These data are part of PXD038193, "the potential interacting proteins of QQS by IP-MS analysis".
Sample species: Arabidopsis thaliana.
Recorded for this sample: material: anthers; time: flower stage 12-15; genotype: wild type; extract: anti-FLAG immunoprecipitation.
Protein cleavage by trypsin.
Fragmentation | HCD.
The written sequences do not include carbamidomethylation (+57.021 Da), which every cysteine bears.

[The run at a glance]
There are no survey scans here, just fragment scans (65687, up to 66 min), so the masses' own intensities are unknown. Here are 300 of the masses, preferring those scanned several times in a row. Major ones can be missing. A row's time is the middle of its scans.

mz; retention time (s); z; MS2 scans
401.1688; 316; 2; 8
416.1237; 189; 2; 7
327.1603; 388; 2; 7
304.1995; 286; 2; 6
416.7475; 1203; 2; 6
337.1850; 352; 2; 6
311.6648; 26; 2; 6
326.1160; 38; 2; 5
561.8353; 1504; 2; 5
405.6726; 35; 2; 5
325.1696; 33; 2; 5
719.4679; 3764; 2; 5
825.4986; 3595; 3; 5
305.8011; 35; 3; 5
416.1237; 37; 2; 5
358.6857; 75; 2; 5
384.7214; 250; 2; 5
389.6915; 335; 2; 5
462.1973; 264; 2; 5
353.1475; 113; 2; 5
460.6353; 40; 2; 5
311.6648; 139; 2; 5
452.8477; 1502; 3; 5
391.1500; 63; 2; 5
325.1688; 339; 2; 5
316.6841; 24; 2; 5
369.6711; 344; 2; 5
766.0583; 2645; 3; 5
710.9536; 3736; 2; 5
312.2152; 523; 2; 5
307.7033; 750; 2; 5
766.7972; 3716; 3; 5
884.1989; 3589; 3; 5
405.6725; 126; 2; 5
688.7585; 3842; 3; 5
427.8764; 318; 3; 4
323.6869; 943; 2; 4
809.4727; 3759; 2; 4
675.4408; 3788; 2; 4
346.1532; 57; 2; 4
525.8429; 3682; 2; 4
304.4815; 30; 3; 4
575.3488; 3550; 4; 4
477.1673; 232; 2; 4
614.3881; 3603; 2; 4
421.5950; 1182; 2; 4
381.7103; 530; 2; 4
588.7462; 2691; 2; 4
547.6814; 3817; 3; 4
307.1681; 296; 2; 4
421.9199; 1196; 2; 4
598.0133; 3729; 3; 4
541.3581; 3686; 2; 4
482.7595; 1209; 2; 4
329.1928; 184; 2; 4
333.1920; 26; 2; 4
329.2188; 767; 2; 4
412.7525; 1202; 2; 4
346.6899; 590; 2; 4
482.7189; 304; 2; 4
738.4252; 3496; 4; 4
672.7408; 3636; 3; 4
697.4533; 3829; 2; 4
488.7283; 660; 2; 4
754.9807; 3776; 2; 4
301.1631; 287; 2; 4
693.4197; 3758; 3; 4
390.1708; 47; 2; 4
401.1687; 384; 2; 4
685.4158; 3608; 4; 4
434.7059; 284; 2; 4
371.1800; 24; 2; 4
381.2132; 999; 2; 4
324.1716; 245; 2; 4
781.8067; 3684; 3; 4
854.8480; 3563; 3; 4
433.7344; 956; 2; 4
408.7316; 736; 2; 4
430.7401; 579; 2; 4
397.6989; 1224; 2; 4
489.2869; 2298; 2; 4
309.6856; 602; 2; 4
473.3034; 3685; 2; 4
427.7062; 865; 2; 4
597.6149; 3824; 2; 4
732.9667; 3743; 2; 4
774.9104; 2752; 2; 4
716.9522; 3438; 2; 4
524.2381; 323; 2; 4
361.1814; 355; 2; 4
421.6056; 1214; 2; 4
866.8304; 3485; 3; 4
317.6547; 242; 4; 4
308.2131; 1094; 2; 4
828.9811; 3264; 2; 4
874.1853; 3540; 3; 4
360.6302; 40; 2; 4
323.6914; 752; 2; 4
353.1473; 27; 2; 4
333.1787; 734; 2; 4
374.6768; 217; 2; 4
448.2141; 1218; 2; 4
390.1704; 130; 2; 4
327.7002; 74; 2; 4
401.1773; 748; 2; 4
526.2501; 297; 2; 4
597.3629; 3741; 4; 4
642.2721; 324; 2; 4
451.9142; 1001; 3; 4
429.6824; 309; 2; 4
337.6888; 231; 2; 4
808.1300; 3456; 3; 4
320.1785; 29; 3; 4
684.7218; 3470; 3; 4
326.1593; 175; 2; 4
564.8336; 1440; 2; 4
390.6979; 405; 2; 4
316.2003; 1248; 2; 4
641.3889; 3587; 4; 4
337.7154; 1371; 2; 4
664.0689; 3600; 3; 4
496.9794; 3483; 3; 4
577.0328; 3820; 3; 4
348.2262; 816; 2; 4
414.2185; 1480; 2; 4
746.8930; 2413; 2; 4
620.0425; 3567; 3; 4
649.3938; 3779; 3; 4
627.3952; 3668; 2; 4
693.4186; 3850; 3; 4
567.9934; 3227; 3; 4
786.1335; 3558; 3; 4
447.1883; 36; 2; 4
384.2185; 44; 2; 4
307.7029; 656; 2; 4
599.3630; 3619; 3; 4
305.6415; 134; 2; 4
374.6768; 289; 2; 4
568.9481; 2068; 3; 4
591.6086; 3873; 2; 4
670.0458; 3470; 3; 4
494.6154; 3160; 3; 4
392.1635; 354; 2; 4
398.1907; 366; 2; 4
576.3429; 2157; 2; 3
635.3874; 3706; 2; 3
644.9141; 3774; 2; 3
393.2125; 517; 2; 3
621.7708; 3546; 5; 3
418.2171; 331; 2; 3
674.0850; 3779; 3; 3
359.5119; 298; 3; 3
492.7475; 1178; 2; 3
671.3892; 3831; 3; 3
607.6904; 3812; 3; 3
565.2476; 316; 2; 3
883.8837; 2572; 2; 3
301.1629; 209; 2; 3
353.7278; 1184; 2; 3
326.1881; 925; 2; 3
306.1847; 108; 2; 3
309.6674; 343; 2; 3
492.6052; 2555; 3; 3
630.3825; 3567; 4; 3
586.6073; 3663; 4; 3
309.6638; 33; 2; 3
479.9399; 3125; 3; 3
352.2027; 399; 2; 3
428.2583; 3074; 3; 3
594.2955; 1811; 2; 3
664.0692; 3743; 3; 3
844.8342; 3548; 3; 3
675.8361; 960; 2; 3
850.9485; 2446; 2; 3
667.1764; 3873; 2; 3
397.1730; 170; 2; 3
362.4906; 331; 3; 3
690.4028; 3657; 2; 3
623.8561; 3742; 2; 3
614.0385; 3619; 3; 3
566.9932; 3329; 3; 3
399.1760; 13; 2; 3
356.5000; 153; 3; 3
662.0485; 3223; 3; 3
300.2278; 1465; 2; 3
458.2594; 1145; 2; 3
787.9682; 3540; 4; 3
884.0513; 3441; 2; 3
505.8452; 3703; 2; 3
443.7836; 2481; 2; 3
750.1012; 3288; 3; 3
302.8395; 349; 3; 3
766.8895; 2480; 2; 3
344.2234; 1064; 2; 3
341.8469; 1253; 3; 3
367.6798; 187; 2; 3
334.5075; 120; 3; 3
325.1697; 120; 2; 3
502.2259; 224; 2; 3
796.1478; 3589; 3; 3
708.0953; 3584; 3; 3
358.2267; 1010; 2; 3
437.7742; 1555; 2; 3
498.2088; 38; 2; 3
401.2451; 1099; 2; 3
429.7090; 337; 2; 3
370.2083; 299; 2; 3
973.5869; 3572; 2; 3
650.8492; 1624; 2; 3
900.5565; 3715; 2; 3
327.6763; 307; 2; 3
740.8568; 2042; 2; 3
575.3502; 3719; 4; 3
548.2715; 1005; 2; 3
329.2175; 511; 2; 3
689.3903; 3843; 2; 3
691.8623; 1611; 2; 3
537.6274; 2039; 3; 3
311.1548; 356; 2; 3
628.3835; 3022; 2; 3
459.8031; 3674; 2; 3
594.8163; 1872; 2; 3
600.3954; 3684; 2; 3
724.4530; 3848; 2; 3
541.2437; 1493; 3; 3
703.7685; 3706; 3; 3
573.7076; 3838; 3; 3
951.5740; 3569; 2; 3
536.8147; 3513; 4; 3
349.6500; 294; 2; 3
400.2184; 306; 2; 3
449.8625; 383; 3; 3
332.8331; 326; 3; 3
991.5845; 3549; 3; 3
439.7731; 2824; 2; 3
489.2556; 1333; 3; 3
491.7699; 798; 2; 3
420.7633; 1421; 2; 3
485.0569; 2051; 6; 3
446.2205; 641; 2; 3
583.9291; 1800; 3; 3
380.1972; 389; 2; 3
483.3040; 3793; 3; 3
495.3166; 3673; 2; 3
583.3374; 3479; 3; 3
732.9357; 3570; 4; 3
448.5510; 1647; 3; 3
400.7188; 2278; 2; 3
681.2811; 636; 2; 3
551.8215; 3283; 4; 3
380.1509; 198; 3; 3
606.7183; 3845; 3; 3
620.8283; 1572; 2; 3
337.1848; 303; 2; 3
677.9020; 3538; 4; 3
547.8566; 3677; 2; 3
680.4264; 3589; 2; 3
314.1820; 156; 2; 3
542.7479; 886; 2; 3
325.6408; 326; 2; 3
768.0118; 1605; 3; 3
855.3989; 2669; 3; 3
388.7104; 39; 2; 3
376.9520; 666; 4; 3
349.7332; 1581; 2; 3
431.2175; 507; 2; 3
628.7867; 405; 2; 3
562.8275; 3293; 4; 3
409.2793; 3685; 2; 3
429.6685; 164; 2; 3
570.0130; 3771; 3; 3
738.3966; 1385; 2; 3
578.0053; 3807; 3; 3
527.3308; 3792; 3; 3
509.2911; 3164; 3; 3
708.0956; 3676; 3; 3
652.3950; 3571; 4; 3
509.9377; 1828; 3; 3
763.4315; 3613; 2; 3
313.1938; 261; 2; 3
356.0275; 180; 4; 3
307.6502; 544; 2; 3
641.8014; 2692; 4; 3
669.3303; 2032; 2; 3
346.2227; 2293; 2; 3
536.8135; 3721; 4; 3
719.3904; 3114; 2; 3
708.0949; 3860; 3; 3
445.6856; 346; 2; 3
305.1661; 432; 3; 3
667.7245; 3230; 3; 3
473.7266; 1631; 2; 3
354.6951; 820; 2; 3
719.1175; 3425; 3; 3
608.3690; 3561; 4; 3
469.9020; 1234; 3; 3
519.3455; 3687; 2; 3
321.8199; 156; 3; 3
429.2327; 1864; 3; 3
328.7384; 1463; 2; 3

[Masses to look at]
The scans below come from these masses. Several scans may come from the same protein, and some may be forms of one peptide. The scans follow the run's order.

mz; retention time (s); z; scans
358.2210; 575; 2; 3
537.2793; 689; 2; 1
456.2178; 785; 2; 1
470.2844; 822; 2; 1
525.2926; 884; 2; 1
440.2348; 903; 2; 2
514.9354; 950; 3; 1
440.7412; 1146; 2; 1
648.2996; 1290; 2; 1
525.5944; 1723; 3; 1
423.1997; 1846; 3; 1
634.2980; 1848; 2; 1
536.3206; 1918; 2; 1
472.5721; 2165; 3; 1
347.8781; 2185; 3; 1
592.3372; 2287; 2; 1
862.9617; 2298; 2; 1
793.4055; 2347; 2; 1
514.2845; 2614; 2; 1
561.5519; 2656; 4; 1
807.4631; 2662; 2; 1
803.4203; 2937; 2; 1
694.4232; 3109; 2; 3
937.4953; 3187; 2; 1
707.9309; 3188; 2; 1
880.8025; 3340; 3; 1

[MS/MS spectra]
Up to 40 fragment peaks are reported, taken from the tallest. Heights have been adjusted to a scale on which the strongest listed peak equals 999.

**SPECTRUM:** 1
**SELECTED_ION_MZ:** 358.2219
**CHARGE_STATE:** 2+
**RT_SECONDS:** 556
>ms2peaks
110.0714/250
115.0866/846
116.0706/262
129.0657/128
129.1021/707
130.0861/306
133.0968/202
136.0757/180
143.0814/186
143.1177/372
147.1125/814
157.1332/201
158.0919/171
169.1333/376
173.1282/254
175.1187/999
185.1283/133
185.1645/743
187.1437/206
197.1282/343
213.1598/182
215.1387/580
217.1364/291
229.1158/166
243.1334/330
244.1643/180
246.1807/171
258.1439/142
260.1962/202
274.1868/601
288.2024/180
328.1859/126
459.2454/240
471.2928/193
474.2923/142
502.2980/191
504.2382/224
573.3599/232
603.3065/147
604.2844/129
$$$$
Peptide: AAVEVVK (leaning, 65%); AVADVIK (doubtful, 30%)
Different peptides fit this precursor.
Fragment assignments (top candidate):
* 115.09 = a2
* 129.10 = y1-H2O
* 130.09 = y1-NH3
* 143.08 = b2
* 147.11 = y1
* 246.18 = y2
* 328.19 = int. VEV
* 474.29 = y4
* 573.36 = y5

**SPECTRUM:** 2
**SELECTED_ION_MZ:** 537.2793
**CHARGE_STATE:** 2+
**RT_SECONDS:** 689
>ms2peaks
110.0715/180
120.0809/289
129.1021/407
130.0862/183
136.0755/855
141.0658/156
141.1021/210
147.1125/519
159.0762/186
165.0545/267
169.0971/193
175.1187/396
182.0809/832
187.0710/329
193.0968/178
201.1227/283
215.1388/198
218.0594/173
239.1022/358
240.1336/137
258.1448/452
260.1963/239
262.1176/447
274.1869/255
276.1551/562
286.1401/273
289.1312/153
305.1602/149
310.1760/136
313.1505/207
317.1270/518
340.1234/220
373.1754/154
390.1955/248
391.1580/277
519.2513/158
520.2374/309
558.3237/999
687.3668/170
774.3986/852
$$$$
Peptide: ADISEPSQVK (confident, 99%)
Fragment assignments:
* 129.10 = y1-H2O
* 130.09 = y1-NH3
* 147.11 = y1
* 159.08 = a2
* 187.07 = b2
* 313.15 = int. PSQ
* 558.32 = y5
* 687.37 = y6
* 774.40 = y7

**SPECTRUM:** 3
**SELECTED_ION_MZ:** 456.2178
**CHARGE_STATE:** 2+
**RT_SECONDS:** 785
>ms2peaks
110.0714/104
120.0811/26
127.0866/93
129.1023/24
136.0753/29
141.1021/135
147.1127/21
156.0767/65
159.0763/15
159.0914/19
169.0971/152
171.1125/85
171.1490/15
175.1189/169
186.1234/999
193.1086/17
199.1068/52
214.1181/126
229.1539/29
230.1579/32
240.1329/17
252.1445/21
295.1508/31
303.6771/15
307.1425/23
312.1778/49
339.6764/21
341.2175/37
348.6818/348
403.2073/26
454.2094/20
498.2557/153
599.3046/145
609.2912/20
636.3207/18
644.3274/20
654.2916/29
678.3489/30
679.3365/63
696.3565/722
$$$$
Peptide: GTVAEFCK (fairly confident, 90%)
Fragment assignments:
* 120.08 = immonium F
* 129.10 = y1-H2O
* 147.11 = y1
* 159.08 = b2
* 240.13 = b3-H2O
* 307.14 = y2
* 454.21 = y3
* 654.29 = y5

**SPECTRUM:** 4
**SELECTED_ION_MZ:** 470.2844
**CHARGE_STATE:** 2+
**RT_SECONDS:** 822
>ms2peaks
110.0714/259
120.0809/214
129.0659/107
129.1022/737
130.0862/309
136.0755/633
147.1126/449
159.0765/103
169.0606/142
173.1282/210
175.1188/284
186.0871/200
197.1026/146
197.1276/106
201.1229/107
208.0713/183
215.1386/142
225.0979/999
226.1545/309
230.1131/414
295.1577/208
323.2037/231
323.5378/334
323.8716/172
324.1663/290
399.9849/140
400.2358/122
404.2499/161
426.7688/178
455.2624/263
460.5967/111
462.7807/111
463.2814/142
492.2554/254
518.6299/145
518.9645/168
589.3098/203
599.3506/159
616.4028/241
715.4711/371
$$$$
Peptide: SHVLVSGIK (confident, 99%)
Fragment assignments:
* 110.07 = immonium H
* 129.10 = y1-H2O
* 130.09 = y1-NH3
* 147.11 = y1
* 197.10 = a2
* 225.10 = b2
* 324.17 = b3
* 404.25 = y4
* 426.77 = y8++
* 616.40 = y6
* 715.47 = y7

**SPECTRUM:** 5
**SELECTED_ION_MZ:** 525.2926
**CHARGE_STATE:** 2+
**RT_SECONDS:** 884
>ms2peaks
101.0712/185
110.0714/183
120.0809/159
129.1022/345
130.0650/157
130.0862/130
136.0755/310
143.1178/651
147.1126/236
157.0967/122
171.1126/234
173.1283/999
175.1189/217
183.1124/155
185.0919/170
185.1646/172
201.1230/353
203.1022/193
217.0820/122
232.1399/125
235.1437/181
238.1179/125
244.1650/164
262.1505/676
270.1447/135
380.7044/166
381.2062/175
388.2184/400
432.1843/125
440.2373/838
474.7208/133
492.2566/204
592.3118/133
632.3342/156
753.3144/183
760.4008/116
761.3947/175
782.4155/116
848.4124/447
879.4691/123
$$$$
Peptide: GLPSGHIPGSK (fairly confident, 90%)
Fragment assignments:
* 110.07 = immonium H
* 129.10 = y1-H2O
* 130.09 = y1-NH3
* 143.12 = a2
* 147.11 = y1
* 171.11 = b2
* 388.22 = y4
* 440.24 = y9++
* 492.26 = int. PSGHI
* 782.42 = y8
* 879.47 = y9

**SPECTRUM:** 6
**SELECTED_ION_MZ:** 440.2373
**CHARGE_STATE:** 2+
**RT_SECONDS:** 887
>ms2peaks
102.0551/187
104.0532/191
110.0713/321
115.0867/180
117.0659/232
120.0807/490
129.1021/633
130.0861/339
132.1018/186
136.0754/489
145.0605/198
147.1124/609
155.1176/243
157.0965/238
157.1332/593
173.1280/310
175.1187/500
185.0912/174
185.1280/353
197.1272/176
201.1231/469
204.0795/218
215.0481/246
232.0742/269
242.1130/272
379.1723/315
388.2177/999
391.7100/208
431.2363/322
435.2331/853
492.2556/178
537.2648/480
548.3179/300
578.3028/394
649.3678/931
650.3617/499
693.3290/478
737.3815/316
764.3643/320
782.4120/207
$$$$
Against scan 5, this peptide measures about 170.11 Da lighter. The peaks in common include that scan's y1, y4 and y8.
Peptide: PSGHIPGSK (confident, 99%)
Fragment assignments:
* 110.07 = immonium H
* 129.10 = y1-H2O
* 130.09 = y1-NH3
* 147.11 = y1
* 157.10 = a2
* 185.09 = b2
* 242.11 = b3
* 379.17 = b4
* 388.22 = y4
* 391.71 = y8++
* 492.26 = b5
* 782.41 = y8

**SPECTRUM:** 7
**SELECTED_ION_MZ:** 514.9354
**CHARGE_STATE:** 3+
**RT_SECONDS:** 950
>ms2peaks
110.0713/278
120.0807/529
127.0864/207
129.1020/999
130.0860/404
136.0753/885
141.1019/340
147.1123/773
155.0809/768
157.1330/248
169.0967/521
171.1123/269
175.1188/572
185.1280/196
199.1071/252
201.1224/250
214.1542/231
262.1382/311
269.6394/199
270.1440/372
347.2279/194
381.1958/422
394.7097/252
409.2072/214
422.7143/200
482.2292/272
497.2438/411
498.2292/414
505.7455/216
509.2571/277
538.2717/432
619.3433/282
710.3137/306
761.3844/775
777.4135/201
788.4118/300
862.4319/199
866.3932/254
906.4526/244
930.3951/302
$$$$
Peptide: KGQSHVEASPLFDK (confident, 99%)
Fragment assignments:
* 110.07 = immonium H
* 120.08 = immonium F
* 129.10 = y1-H2O
* 130.09 = y1-NH3
* 147.11 = y1
* 169.10 = b2-NH3
* 262.14 = y2
* 269.64 = b5++
* 409.21 = y3
* 509.26 = precursor-NH3+++
* 538.27 = b5
* 619.34 = y5
* 777.41 = y7
* 906.45 = y8

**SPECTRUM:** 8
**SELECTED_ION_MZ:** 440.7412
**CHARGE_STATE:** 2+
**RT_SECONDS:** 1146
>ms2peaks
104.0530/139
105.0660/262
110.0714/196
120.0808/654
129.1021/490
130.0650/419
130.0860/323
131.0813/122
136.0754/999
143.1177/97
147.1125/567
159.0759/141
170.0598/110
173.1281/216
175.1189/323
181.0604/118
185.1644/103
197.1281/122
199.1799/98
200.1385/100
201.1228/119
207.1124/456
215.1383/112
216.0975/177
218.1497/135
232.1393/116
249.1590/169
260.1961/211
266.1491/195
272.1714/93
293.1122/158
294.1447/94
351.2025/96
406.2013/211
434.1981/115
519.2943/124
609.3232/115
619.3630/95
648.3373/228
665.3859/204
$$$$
Peptide: ASLDYIAK (confident, 98%)
Fragment assignments:
* 129.10 = y1-H2O
* 130.09 = y1-NH3
* 131.08 = a2
* 136.08 = immonium Y
* 147.11 = y1
* 159.08 = b2
* 200.14 = y2-H2O
* 201.12 = y2-NH3
* 218.15 = y2
* 609.32 = y5

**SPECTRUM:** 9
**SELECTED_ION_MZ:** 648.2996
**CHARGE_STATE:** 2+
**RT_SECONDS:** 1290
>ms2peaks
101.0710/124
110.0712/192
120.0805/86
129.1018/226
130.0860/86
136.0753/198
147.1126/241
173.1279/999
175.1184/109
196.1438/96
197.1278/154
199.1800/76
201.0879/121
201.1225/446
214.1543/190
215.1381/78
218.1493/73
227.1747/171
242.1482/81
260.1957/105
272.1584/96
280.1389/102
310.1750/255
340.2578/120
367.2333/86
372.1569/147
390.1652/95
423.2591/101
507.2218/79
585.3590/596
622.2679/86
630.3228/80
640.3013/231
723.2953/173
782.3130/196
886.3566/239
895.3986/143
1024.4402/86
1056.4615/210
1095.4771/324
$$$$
Peptide: TVAEICCDSLK (confident, 99%)
Fragment assignments:
* 129.10 = y1-H2O
* 130.09 = y1-NH3
* 147.11 = y1
* 173.13 = a2
* 201.12 = b2
* 260.20 = y2
* 272.16 = b3
* 782.31 = y6
* 895.40 = y7
* 1024.44 = y8
* 1095.48 = y9

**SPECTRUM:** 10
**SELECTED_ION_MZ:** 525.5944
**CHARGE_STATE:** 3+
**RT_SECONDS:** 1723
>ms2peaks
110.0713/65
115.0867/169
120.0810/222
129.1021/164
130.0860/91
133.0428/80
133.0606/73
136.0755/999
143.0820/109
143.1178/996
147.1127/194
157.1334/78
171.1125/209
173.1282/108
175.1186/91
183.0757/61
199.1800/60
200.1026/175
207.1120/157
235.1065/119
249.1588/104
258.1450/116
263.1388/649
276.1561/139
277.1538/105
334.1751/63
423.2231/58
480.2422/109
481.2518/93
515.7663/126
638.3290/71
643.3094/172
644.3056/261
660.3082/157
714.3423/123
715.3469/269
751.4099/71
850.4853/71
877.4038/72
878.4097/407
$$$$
Peptide: AAICENINHYIEK (fairly confident, 90%)
Fragment assignments:
* 110.07 = immonium H
* 115.09 = a2
* 129.10 = y1-H2O
* 130.09 = y1-NH3
* 133.04 = immonium C(cam)
* 136.08 = immonium Y
* 143.08 = b2
* 147.11 = y1
* 258.15 = y2-H2O
* 276.16 = y2
* 515.77 = y8++
* 660.31 = y10++

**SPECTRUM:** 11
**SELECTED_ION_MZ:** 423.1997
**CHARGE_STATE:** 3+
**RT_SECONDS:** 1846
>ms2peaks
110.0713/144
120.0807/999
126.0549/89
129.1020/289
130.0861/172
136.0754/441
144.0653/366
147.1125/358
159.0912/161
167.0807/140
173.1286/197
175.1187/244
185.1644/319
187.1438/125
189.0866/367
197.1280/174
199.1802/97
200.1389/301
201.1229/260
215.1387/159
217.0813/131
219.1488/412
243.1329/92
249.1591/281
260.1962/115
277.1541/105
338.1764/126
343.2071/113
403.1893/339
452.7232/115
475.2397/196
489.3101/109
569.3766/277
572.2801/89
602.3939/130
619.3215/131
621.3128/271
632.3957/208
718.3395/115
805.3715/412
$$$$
Peptide: DTFVSGWHYR (confident, 99%)
Fragment assignments:
* 110.07 = immonium H
* 120.08 = immonium F
* 136.08 = immonium Y
* 159.09 = immonium W
* 175.12 = y1
* 189.09 = a2
* 217.08 = b2
* 403.19 = y6++
* 452.72 = y7++
* 475.24 = y3
* 718.34 = y5
* 805.37 = y6

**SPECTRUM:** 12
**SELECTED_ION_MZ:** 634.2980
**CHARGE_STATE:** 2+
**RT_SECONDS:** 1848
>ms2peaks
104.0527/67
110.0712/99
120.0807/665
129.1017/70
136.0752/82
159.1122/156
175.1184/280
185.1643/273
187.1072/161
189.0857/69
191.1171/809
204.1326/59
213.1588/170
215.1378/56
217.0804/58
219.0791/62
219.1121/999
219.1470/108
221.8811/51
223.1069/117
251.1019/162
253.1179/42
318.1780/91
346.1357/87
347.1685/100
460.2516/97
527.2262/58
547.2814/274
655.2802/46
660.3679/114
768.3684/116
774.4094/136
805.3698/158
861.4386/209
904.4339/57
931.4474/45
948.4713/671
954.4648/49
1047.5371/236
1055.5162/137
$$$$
The same neutral mass as scan 11, in a different charge state and at about the same time. The peaks in common include scan 11's b2, y1 and y6.
Peptide: DTFVSGWHYR (fairly confident, 90%)
Fragment assignments:
* 110.07 = immonium H
* 120.08 = immonium F
* 136.08 = immonium Y
* 175.12 = y1
* 189.09 = a2
* 217.08 = b2
* 346.14 = b3-H2O
* 805.37 = y6
* 904.43 = y7
Probably mixed in: AFVSSNLSLGDR, 2+, precursor 633.33. Ions: b2 219.11, y3 347.17, y4 460.25, y5 547.28, y6 660.37, y7 774.41, y8 861.44, y9 948.47, y10 1047.54

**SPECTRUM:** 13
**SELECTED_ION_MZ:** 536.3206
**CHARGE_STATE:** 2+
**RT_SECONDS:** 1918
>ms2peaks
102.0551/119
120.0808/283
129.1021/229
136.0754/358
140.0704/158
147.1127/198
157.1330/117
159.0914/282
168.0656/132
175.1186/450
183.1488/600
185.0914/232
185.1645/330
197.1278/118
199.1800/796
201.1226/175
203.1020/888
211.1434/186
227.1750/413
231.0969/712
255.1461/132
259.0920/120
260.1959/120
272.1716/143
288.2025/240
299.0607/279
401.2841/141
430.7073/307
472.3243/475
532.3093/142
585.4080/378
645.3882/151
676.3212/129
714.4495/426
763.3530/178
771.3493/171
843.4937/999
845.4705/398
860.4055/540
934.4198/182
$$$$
Peptide: LLAELGSIQK (fairly confident, 90%)
Fragment assignments:
* 102.06 = immonium E
* 129.10 = y1-H2O
* 147.11 = y1
* 199.18 = a2
* 227.18 = b2
* 532.31 = y5
* 645.39 = y6
* 845.47 = y8
Probably mixed in: TEEEIALLR, 2+, precursor 537.30. Ions: y1 175.12, b2 231.10, y2 288.20, y3 401.28, y4 472.32, y5 585.41, y6 714.45, y7 843.49

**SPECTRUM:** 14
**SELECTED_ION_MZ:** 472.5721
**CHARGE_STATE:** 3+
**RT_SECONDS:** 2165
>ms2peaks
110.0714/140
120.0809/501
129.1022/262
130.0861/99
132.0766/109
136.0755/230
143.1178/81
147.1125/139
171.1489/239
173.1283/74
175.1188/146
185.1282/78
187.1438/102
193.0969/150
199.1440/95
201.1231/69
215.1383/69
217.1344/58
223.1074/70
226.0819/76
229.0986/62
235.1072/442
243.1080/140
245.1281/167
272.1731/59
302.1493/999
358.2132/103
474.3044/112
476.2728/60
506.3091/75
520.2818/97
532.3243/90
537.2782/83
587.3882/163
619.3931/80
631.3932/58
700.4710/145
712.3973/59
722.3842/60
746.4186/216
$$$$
Peptide: DFNPMVHVSIEK (fairly confident, 90%)
Fragment assignments:
* 110.07 = immonium H
* 120.08 = immonium F
* 129.10 = y1-H2O
* 130.09 = y1-NH3
* 147.11 = y1
* 235.11 = a2
* 476.27 = y4
* 520.28 = y9++
* 712.40 = y6

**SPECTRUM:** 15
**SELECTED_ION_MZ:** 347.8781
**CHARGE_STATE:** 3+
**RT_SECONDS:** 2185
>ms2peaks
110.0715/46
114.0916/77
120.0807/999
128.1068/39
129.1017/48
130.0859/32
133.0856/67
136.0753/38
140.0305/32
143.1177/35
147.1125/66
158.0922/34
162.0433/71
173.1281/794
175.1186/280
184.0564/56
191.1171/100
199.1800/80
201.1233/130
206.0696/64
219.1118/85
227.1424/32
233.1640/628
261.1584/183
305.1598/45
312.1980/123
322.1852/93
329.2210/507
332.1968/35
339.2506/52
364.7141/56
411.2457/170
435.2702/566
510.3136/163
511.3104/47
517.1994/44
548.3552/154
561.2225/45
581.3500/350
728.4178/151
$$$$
Peptide: SLIFAVVHR (confident, 99%)
Fragment assignments:
* 110.07 = immonium H
* 120.08 = immonium F
* 158.09 = y1-NH3
* 173.13 = a2
* 175.12 = y1
* 191.12 = int. FA-CO
* 201.12 = b2
* 219.11 = int. FA
* 233.16 = int. IF-CO
* 261.16 = int. IF
* 332.20 = int. IFA
* 364.71 = y6++
* 411.25 = y3
* 510.31 = y4
* 581.35 = y5
* 728.42 = y6

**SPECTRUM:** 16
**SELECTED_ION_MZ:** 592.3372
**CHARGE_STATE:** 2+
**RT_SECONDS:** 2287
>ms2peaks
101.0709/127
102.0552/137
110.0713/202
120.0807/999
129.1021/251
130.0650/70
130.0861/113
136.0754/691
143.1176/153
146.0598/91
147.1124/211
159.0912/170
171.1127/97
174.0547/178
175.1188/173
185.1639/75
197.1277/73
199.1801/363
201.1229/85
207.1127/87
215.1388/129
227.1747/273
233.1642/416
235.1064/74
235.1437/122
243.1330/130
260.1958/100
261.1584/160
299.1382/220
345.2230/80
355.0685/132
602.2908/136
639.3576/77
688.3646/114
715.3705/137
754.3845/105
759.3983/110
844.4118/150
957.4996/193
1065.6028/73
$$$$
Peptide: LLLELENPSR (confident, 99%)
Fragment assignments:
* 102.06 = immonium E
* 175.12 = y1
* 199.18 = a2
* 227.17 = b2
* 602.29 = y5
* 715.37 = y6
* 844.41 = y7
* 957.50 = y8

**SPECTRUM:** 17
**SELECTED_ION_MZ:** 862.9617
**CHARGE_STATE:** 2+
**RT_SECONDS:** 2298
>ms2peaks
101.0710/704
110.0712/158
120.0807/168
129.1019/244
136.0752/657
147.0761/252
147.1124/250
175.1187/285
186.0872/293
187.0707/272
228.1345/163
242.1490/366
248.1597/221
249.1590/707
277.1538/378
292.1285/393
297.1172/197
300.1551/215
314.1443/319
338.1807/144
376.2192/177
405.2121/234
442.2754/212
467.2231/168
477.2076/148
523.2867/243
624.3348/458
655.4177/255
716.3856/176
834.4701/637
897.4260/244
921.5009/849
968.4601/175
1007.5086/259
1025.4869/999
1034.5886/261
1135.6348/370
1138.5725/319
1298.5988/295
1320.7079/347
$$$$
Peptide: IYQGQTISPITFQTK (confident, 99%)
Fragment assignments:
* 101.07 = immonium Q
* 120.08 = immonium F
* 129.10 = y1-H2O
* 136.08 = immonium Y
* 147.11 = y1
* 186.09 = int. QG
* 248.16 = y2
* 249.16 = a2
* 277.15 = b2
* 292.13 = int. YQ
* 314.14 = int. QGQ
* 376.22 = y3
* 405.21 = b3
* 477.21 = int. YQGQ
* 523.29 = y4
* 624.33 = y5
* 834.47 = y7
* 921.50 = y8
* 1034.59 = y9
* 1135.63 = y10
* 1320.71 = y12
Probably mixed in: GELQCIGATTLDEYR, 2+, precursor 863.41. Ions: y1 175.12, b2 187.07, b3 300.16, y2 338.18, y3 467.22, y7 897.43, y8 968.46, y9 1025.49, y10 1138.57, y11 1298.60

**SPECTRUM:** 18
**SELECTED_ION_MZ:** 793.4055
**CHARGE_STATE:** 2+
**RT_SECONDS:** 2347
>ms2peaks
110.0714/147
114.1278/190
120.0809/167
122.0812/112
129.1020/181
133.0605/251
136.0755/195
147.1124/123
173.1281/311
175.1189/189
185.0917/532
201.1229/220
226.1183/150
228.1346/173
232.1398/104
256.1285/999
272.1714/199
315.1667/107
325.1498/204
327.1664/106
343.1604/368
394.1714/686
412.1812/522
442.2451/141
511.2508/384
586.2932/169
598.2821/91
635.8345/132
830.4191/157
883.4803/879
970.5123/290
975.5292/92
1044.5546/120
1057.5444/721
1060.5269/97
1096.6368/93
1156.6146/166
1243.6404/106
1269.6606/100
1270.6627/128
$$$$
Peptide: [+42.0106]-AAASSVSSPPLCLAGR (confident, 99%)
Fragment assignments:
* 175.12 = y1
* 185.09 = b2
* 228.13 = a3
* 232.14 = y2
* 256.13 = b3
* 315.17 = a4
* 325.15 = b4-H2O
* 343.16 = b4
* 412.18 = b5-H2O
* 442.25 = y8++
* 511.25 = b6-H2O
* 598.28 = b7-H2O
* 883.48 = y8
* 970.51 = y9
* 1057.54 = y10
* 1156.61 = y11
* 1243.64 = y12

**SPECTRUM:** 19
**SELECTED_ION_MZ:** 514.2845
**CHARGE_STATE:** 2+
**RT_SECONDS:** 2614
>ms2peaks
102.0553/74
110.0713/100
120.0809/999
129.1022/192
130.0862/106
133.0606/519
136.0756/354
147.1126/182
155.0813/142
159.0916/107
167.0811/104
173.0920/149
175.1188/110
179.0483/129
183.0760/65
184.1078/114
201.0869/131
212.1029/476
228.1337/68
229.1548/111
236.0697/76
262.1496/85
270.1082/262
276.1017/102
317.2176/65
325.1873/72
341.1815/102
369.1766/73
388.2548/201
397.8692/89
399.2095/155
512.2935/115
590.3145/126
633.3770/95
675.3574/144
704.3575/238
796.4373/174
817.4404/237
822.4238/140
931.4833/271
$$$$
Peptide: KPLFFYVN (tentative, 55%); something unlisted (tentative, 45%)
Fragment assignments:
* 120.08 = immonium F
* 133.06 = y1
* 136.08 = immonium Y
* 633.38 = b5
* 796.44 = b6

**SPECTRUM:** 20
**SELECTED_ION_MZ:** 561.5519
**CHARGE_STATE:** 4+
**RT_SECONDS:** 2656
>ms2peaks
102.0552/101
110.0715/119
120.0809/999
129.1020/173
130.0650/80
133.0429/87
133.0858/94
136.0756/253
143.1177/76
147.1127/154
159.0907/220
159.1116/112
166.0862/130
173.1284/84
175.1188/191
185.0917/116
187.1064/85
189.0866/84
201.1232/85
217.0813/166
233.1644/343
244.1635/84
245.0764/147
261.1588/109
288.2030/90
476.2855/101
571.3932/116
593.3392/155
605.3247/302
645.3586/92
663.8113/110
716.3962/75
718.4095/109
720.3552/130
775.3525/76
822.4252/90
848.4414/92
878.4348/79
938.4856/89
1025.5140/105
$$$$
Peptide: FLTSVSTSVHHALFAGDNVIK (fairly confident, 90%)
Fragment assignments:
* 110.07 = immonium H
* 120.08 = immonium F
* 129.10 = y1-H2O
* 147.11 = y1
* 233.16 = a2
* 261.16 = b2
* 645.36 = y6
* 716.40 = y7
* 848.44 = y16++

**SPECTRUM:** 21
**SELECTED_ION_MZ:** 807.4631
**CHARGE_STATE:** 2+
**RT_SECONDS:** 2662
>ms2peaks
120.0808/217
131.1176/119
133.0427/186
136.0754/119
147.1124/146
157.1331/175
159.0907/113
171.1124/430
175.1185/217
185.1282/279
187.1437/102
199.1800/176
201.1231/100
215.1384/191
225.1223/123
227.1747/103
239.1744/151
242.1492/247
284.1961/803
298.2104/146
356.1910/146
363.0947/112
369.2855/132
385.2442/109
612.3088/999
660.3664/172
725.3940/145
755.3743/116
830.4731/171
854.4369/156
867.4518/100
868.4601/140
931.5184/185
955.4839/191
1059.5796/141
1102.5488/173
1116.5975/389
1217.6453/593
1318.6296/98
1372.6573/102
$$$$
Peptide: VALITGGATGIGESIVR (confident, 99%)
Fragment assignments:
* 171.11 = b2
* 175.12 = y1
* 284.20 = b3
* 660.37 = y6
* 830.47 = y8
* 931.52 = y9
* 1059.58 = y11
* 1116.60 = y12
* 1217.65 = y13
Probably mixed in: AILSEFTEIPPENR, 2+, precursor 808.43. Ions: b2 185.13, b3 298.21, b4 385.24, y5 612.31, y6 725.39, y7 854.44, y8 955.48, y9 1102.55, y11 1318.63

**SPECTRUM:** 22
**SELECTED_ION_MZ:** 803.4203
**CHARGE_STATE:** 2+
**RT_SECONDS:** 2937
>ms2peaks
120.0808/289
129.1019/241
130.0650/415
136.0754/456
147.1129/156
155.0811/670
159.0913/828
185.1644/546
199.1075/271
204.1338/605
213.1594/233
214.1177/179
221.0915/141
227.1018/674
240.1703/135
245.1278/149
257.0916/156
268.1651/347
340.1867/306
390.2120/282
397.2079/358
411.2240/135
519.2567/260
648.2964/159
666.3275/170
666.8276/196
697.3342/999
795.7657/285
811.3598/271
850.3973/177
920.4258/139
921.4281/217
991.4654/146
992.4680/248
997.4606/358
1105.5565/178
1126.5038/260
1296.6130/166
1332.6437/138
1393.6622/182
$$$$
Peptide: IVPGIESVYEWEGK (fairly confident, 90%)
Fragment assignments:
* 129.10 = y1-H2O
* 136.08 = immonium Y
* 147.11 = y1
* 155.08 = int. PG
* 159.09 = immonium W
* 185.16 = a2
* 204.13 = y2
* 213.16 = b2
* 268.17 = int. PGI
* 397.21 = int. PGIE
* 519.26 = y4
* 648.30 = y5
* 697.33 = y12++
* 811.36 = y6
* 997.46 = y8
* 1126.50 = y9
* 1296.61 = y11
* 1393.66 = y12

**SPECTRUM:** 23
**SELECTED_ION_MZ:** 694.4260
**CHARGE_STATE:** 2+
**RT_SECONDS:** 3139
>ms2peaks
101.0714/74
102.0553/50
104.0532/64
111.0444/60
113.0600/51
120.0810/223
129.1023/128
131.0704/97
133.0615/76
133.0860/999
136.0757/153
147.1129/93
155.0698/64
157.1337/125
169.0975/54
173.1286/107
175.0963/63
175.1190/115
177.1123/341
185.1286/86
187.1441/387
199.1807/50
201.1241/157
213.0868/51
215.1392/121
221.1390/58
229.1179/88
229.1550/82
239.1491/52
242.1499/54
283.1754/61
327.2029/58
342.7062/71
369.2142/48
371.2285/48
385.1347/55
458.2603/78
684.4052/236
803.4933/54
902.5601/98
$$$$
Peptide: AITTVVTISEILK (leaning, 80%); something unlisted (doubtful, 20%)
Fragment assignments:
* 102.06 = immonium E
* 129.10 = y1-H2O
* 147.11 = y1
* 157.13 = a2
* 185.13 = b2
* 369.21 = b4-H2O
* 803.49 = y7
* 902.56 = y8

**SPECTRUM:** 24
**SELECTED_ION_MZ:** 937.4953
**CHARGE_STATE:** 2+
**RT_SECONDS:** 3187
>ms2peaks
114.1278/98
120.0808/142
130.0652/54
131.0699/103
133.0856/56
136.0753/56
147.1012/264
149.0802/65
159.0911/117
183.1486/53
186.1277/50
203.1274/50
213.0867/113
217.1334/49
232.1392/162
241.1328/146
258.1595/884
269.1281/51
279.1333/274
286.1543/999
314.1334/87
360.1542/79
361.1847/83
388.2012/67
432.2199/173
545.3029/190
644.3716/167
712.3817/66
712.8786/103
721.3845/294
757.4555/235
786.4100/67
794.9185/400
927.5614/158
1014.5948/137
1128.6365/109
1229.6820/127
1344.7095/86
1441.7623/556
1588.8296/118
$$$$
Peptide: WVFPDTNSGIIVLAEGR (confident, 99%)
Fragment assignments:
* 120.08 = immonium F
* 159.09 = immonium W
* 213.09 = int. PD
* 232.14 = y2
* 258.16 = a2
* 286.15 = b2
* 314.13 = int. PDT
* 360.15 = int. FPD
* 361.18 = y3
* 432.22 = y4
* 545.30 = y5
* 644.37 = y6
* 712.38 = y14-H2O++
* 712.88 = y14-NH3++
* 721.38 = y14++
* 757.46 = y7
* 786.41 = y15-NH3++
* 794.92 = y15++
* 927.56 = y9
* 1014.59 = y10
* 1128.64 = y11
* 1229.68 = y12
* 1344.71 = y13
* 1441.76 = y14
* 1588.83 = y15

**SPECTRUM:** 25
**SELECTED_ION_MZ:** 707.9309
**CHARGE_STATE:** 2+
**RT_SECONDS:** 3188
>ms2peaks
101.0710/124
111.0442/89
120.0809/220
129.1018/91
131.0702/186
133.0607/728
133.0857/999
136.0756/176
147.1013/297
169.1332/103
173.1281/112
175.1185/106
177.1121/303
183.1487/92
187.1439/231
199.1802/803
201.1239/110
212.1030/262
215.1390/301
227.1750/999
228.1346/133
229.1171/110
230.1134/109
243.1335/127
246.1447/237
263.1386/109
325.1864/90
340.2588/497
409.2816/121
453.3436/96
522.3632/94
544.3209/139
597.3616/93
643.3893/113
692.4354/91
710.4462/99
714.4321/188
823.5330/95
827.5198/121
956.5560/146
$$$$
Peptide: IILLSTSLVQTLN (fairly confident, 90%)
Fragment assignments:
* 101.07 = immonium Q
* 133.06 = y1
* 173.13 = int. LS-CO
* 187.14 = int. TL-CO
* 199.18 = a2
* 201.12 = int. LS
* 212.10 = int. QT-H2O
* 215.14 = int. TL
* 227.18 = b2
* 228.13 = y2-H2O
* 229.12 = y2-NH3
* 230.11 = int. QT
* 246.14 = y2
* 340.26 = b3
* 453.34 = b4
* 522.36 = b5-H2O
* 710.45 = b7-H2O
* 823.53 = b8-H2O

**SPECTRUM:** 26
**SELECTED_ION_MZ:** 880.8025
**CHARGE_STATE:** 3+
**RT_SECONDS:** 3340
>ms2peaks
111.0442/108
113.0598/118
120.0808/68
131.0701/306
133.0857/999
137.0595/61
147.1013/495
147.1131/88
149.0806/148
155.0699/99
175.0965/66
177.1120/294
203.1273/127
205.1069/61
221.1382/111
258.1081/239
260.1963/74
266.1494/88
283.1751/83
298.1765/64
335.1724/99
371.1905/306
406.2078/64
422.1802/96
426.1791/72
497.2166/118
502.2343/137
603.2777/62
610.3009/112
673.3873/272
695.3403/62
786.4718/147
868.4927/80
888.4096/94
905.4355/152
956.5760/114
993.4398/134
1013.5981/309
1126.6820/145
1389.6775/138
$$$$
Peptide: LVSNNTEFPPACAIIGGILGQEVIK (fairly confident, 90%)
Fragment assignments:
* 120.08 = immonium F
* 147.11 = y1
* 260.20 = y2
* 266.15 = int. PPA
* 426.18 = int. PPAC
* 497.22 = int. PPACA
* 610.30 = int. PPACAI
* 673.39 = y6
* 786.47 = y7
* 868.49 = y17++
* 888.41 = b8-NH3
* 905.44 = b8
* 956.58 = y9
* 1013.60 = y10
* 1126.68 = y11

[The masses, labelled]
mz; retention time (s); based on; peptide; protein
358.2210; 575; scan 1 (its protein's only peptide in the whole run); AAVEVVK (uncertain); DSS1(V), if the peptide is right (rests on one peptide)
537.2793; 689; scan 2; ADISEPSQVK; ChlADR2
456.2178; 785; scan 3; GTVAEFCK; SAE1B-1 (or a close relative)
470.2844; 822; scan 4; SHVLVSGIK; SAE1B-1
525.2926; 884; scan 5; GLPSGHIPGSK; STR2
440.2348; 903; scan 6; PSGHIPGSK; STR2
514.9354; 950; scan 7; KGQSHVEASPLFDK; LACS4
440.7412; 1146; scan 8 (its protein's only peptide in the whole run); ASLDYIAK; starch synthase (A0A7G2FKR7) (rests on one peptide)
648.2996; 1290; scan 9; TVAEICCDSLK; SAE1B-1
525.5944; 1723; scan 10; AAICENINHYIEK; CAS
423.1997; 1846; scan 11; DTFVSGWHYR; SOT11
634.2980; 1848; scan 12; DTFVSGWHYR; SOT11
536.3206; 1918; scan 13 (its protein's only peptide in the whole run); LLAELGSIQK; ABC1 family protein (F4KIJ2) (rests on one peptide)
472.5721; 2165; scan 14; DFNPMVHVSIEK; SAE1B-1
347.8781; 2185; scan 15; SLIFAVVHR; SOT11
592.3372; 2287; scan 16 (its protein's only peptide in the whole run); LLLELENPSR; F16G16.2 (rests on one peptide)
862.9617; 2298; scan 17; IYQGQTISPITFQTK; STR2
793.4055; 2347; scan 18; [+42.0106]-AAASSVSSPPLCLAGR; ChlADR2
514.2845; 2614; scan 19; KPLFFYVN (uncertain); At2g34160, if the peptide is right
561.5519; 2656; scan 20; FLTSVSTSVHHALFAGDNVIK; CAS
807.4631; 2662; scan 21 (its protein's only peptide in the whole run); VALITGGATGIGESIVR; ABA2 (rests on one peptide)
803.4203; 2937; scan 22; IVPGIESVYEWEGK; CUTA
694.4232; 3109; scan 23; AITTVVTISEILK (uncertain); a variant or close relative of At2g34160, if the peptide is right
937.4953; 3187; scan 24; WVFPDTNSGIIVLAEGR; SAHH2
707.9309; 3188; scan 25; IILLSTSLVQTLN; ChlADR2
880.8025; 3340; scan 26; LVSNNTEFPPACAIIGGILGQEVIK; SAE1B-1

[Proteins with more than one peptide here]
- Scans 2, 18 and 25: 3 peptides of NADPH-dependent aldehyde reductase 2, chloroplastic (ChlADR2, Q9SQR2). These scans cover residues 2-17, 83-92 and 161-173 of its 272 residues.
- Scans 3, 4, 9, 14 and 26: 5 peptides of SUMO-activating enzyme subunit 1B-1 (SAE1B-1, P0DI12). These scans cover residues 32-48, 88-110 and 265-289 of its 320 residues. 1 of the peptides could also come from a close relative.
- Scans 5, 6 and 17: 3 peptides of Thiosulfate/3-mercaptopyruvate sulfurtransferase 2 (STR2, Q24JL3). These scans cover residues 193-207 and 249-259 of its 342 residues.
- Scans 10 and 20: 2 peptides of Exportin-2 (CAS, Q9ZPY7). These scans cover residues 277-289 and 328-348 of its 972 residues.
- Scans 11, 12 and 15: 2 peptides of Cytosolic sulfotransferase 11 (SOT11, Q8RV79). These scans cover residues 106-114 and 188-197 of its 351 residues.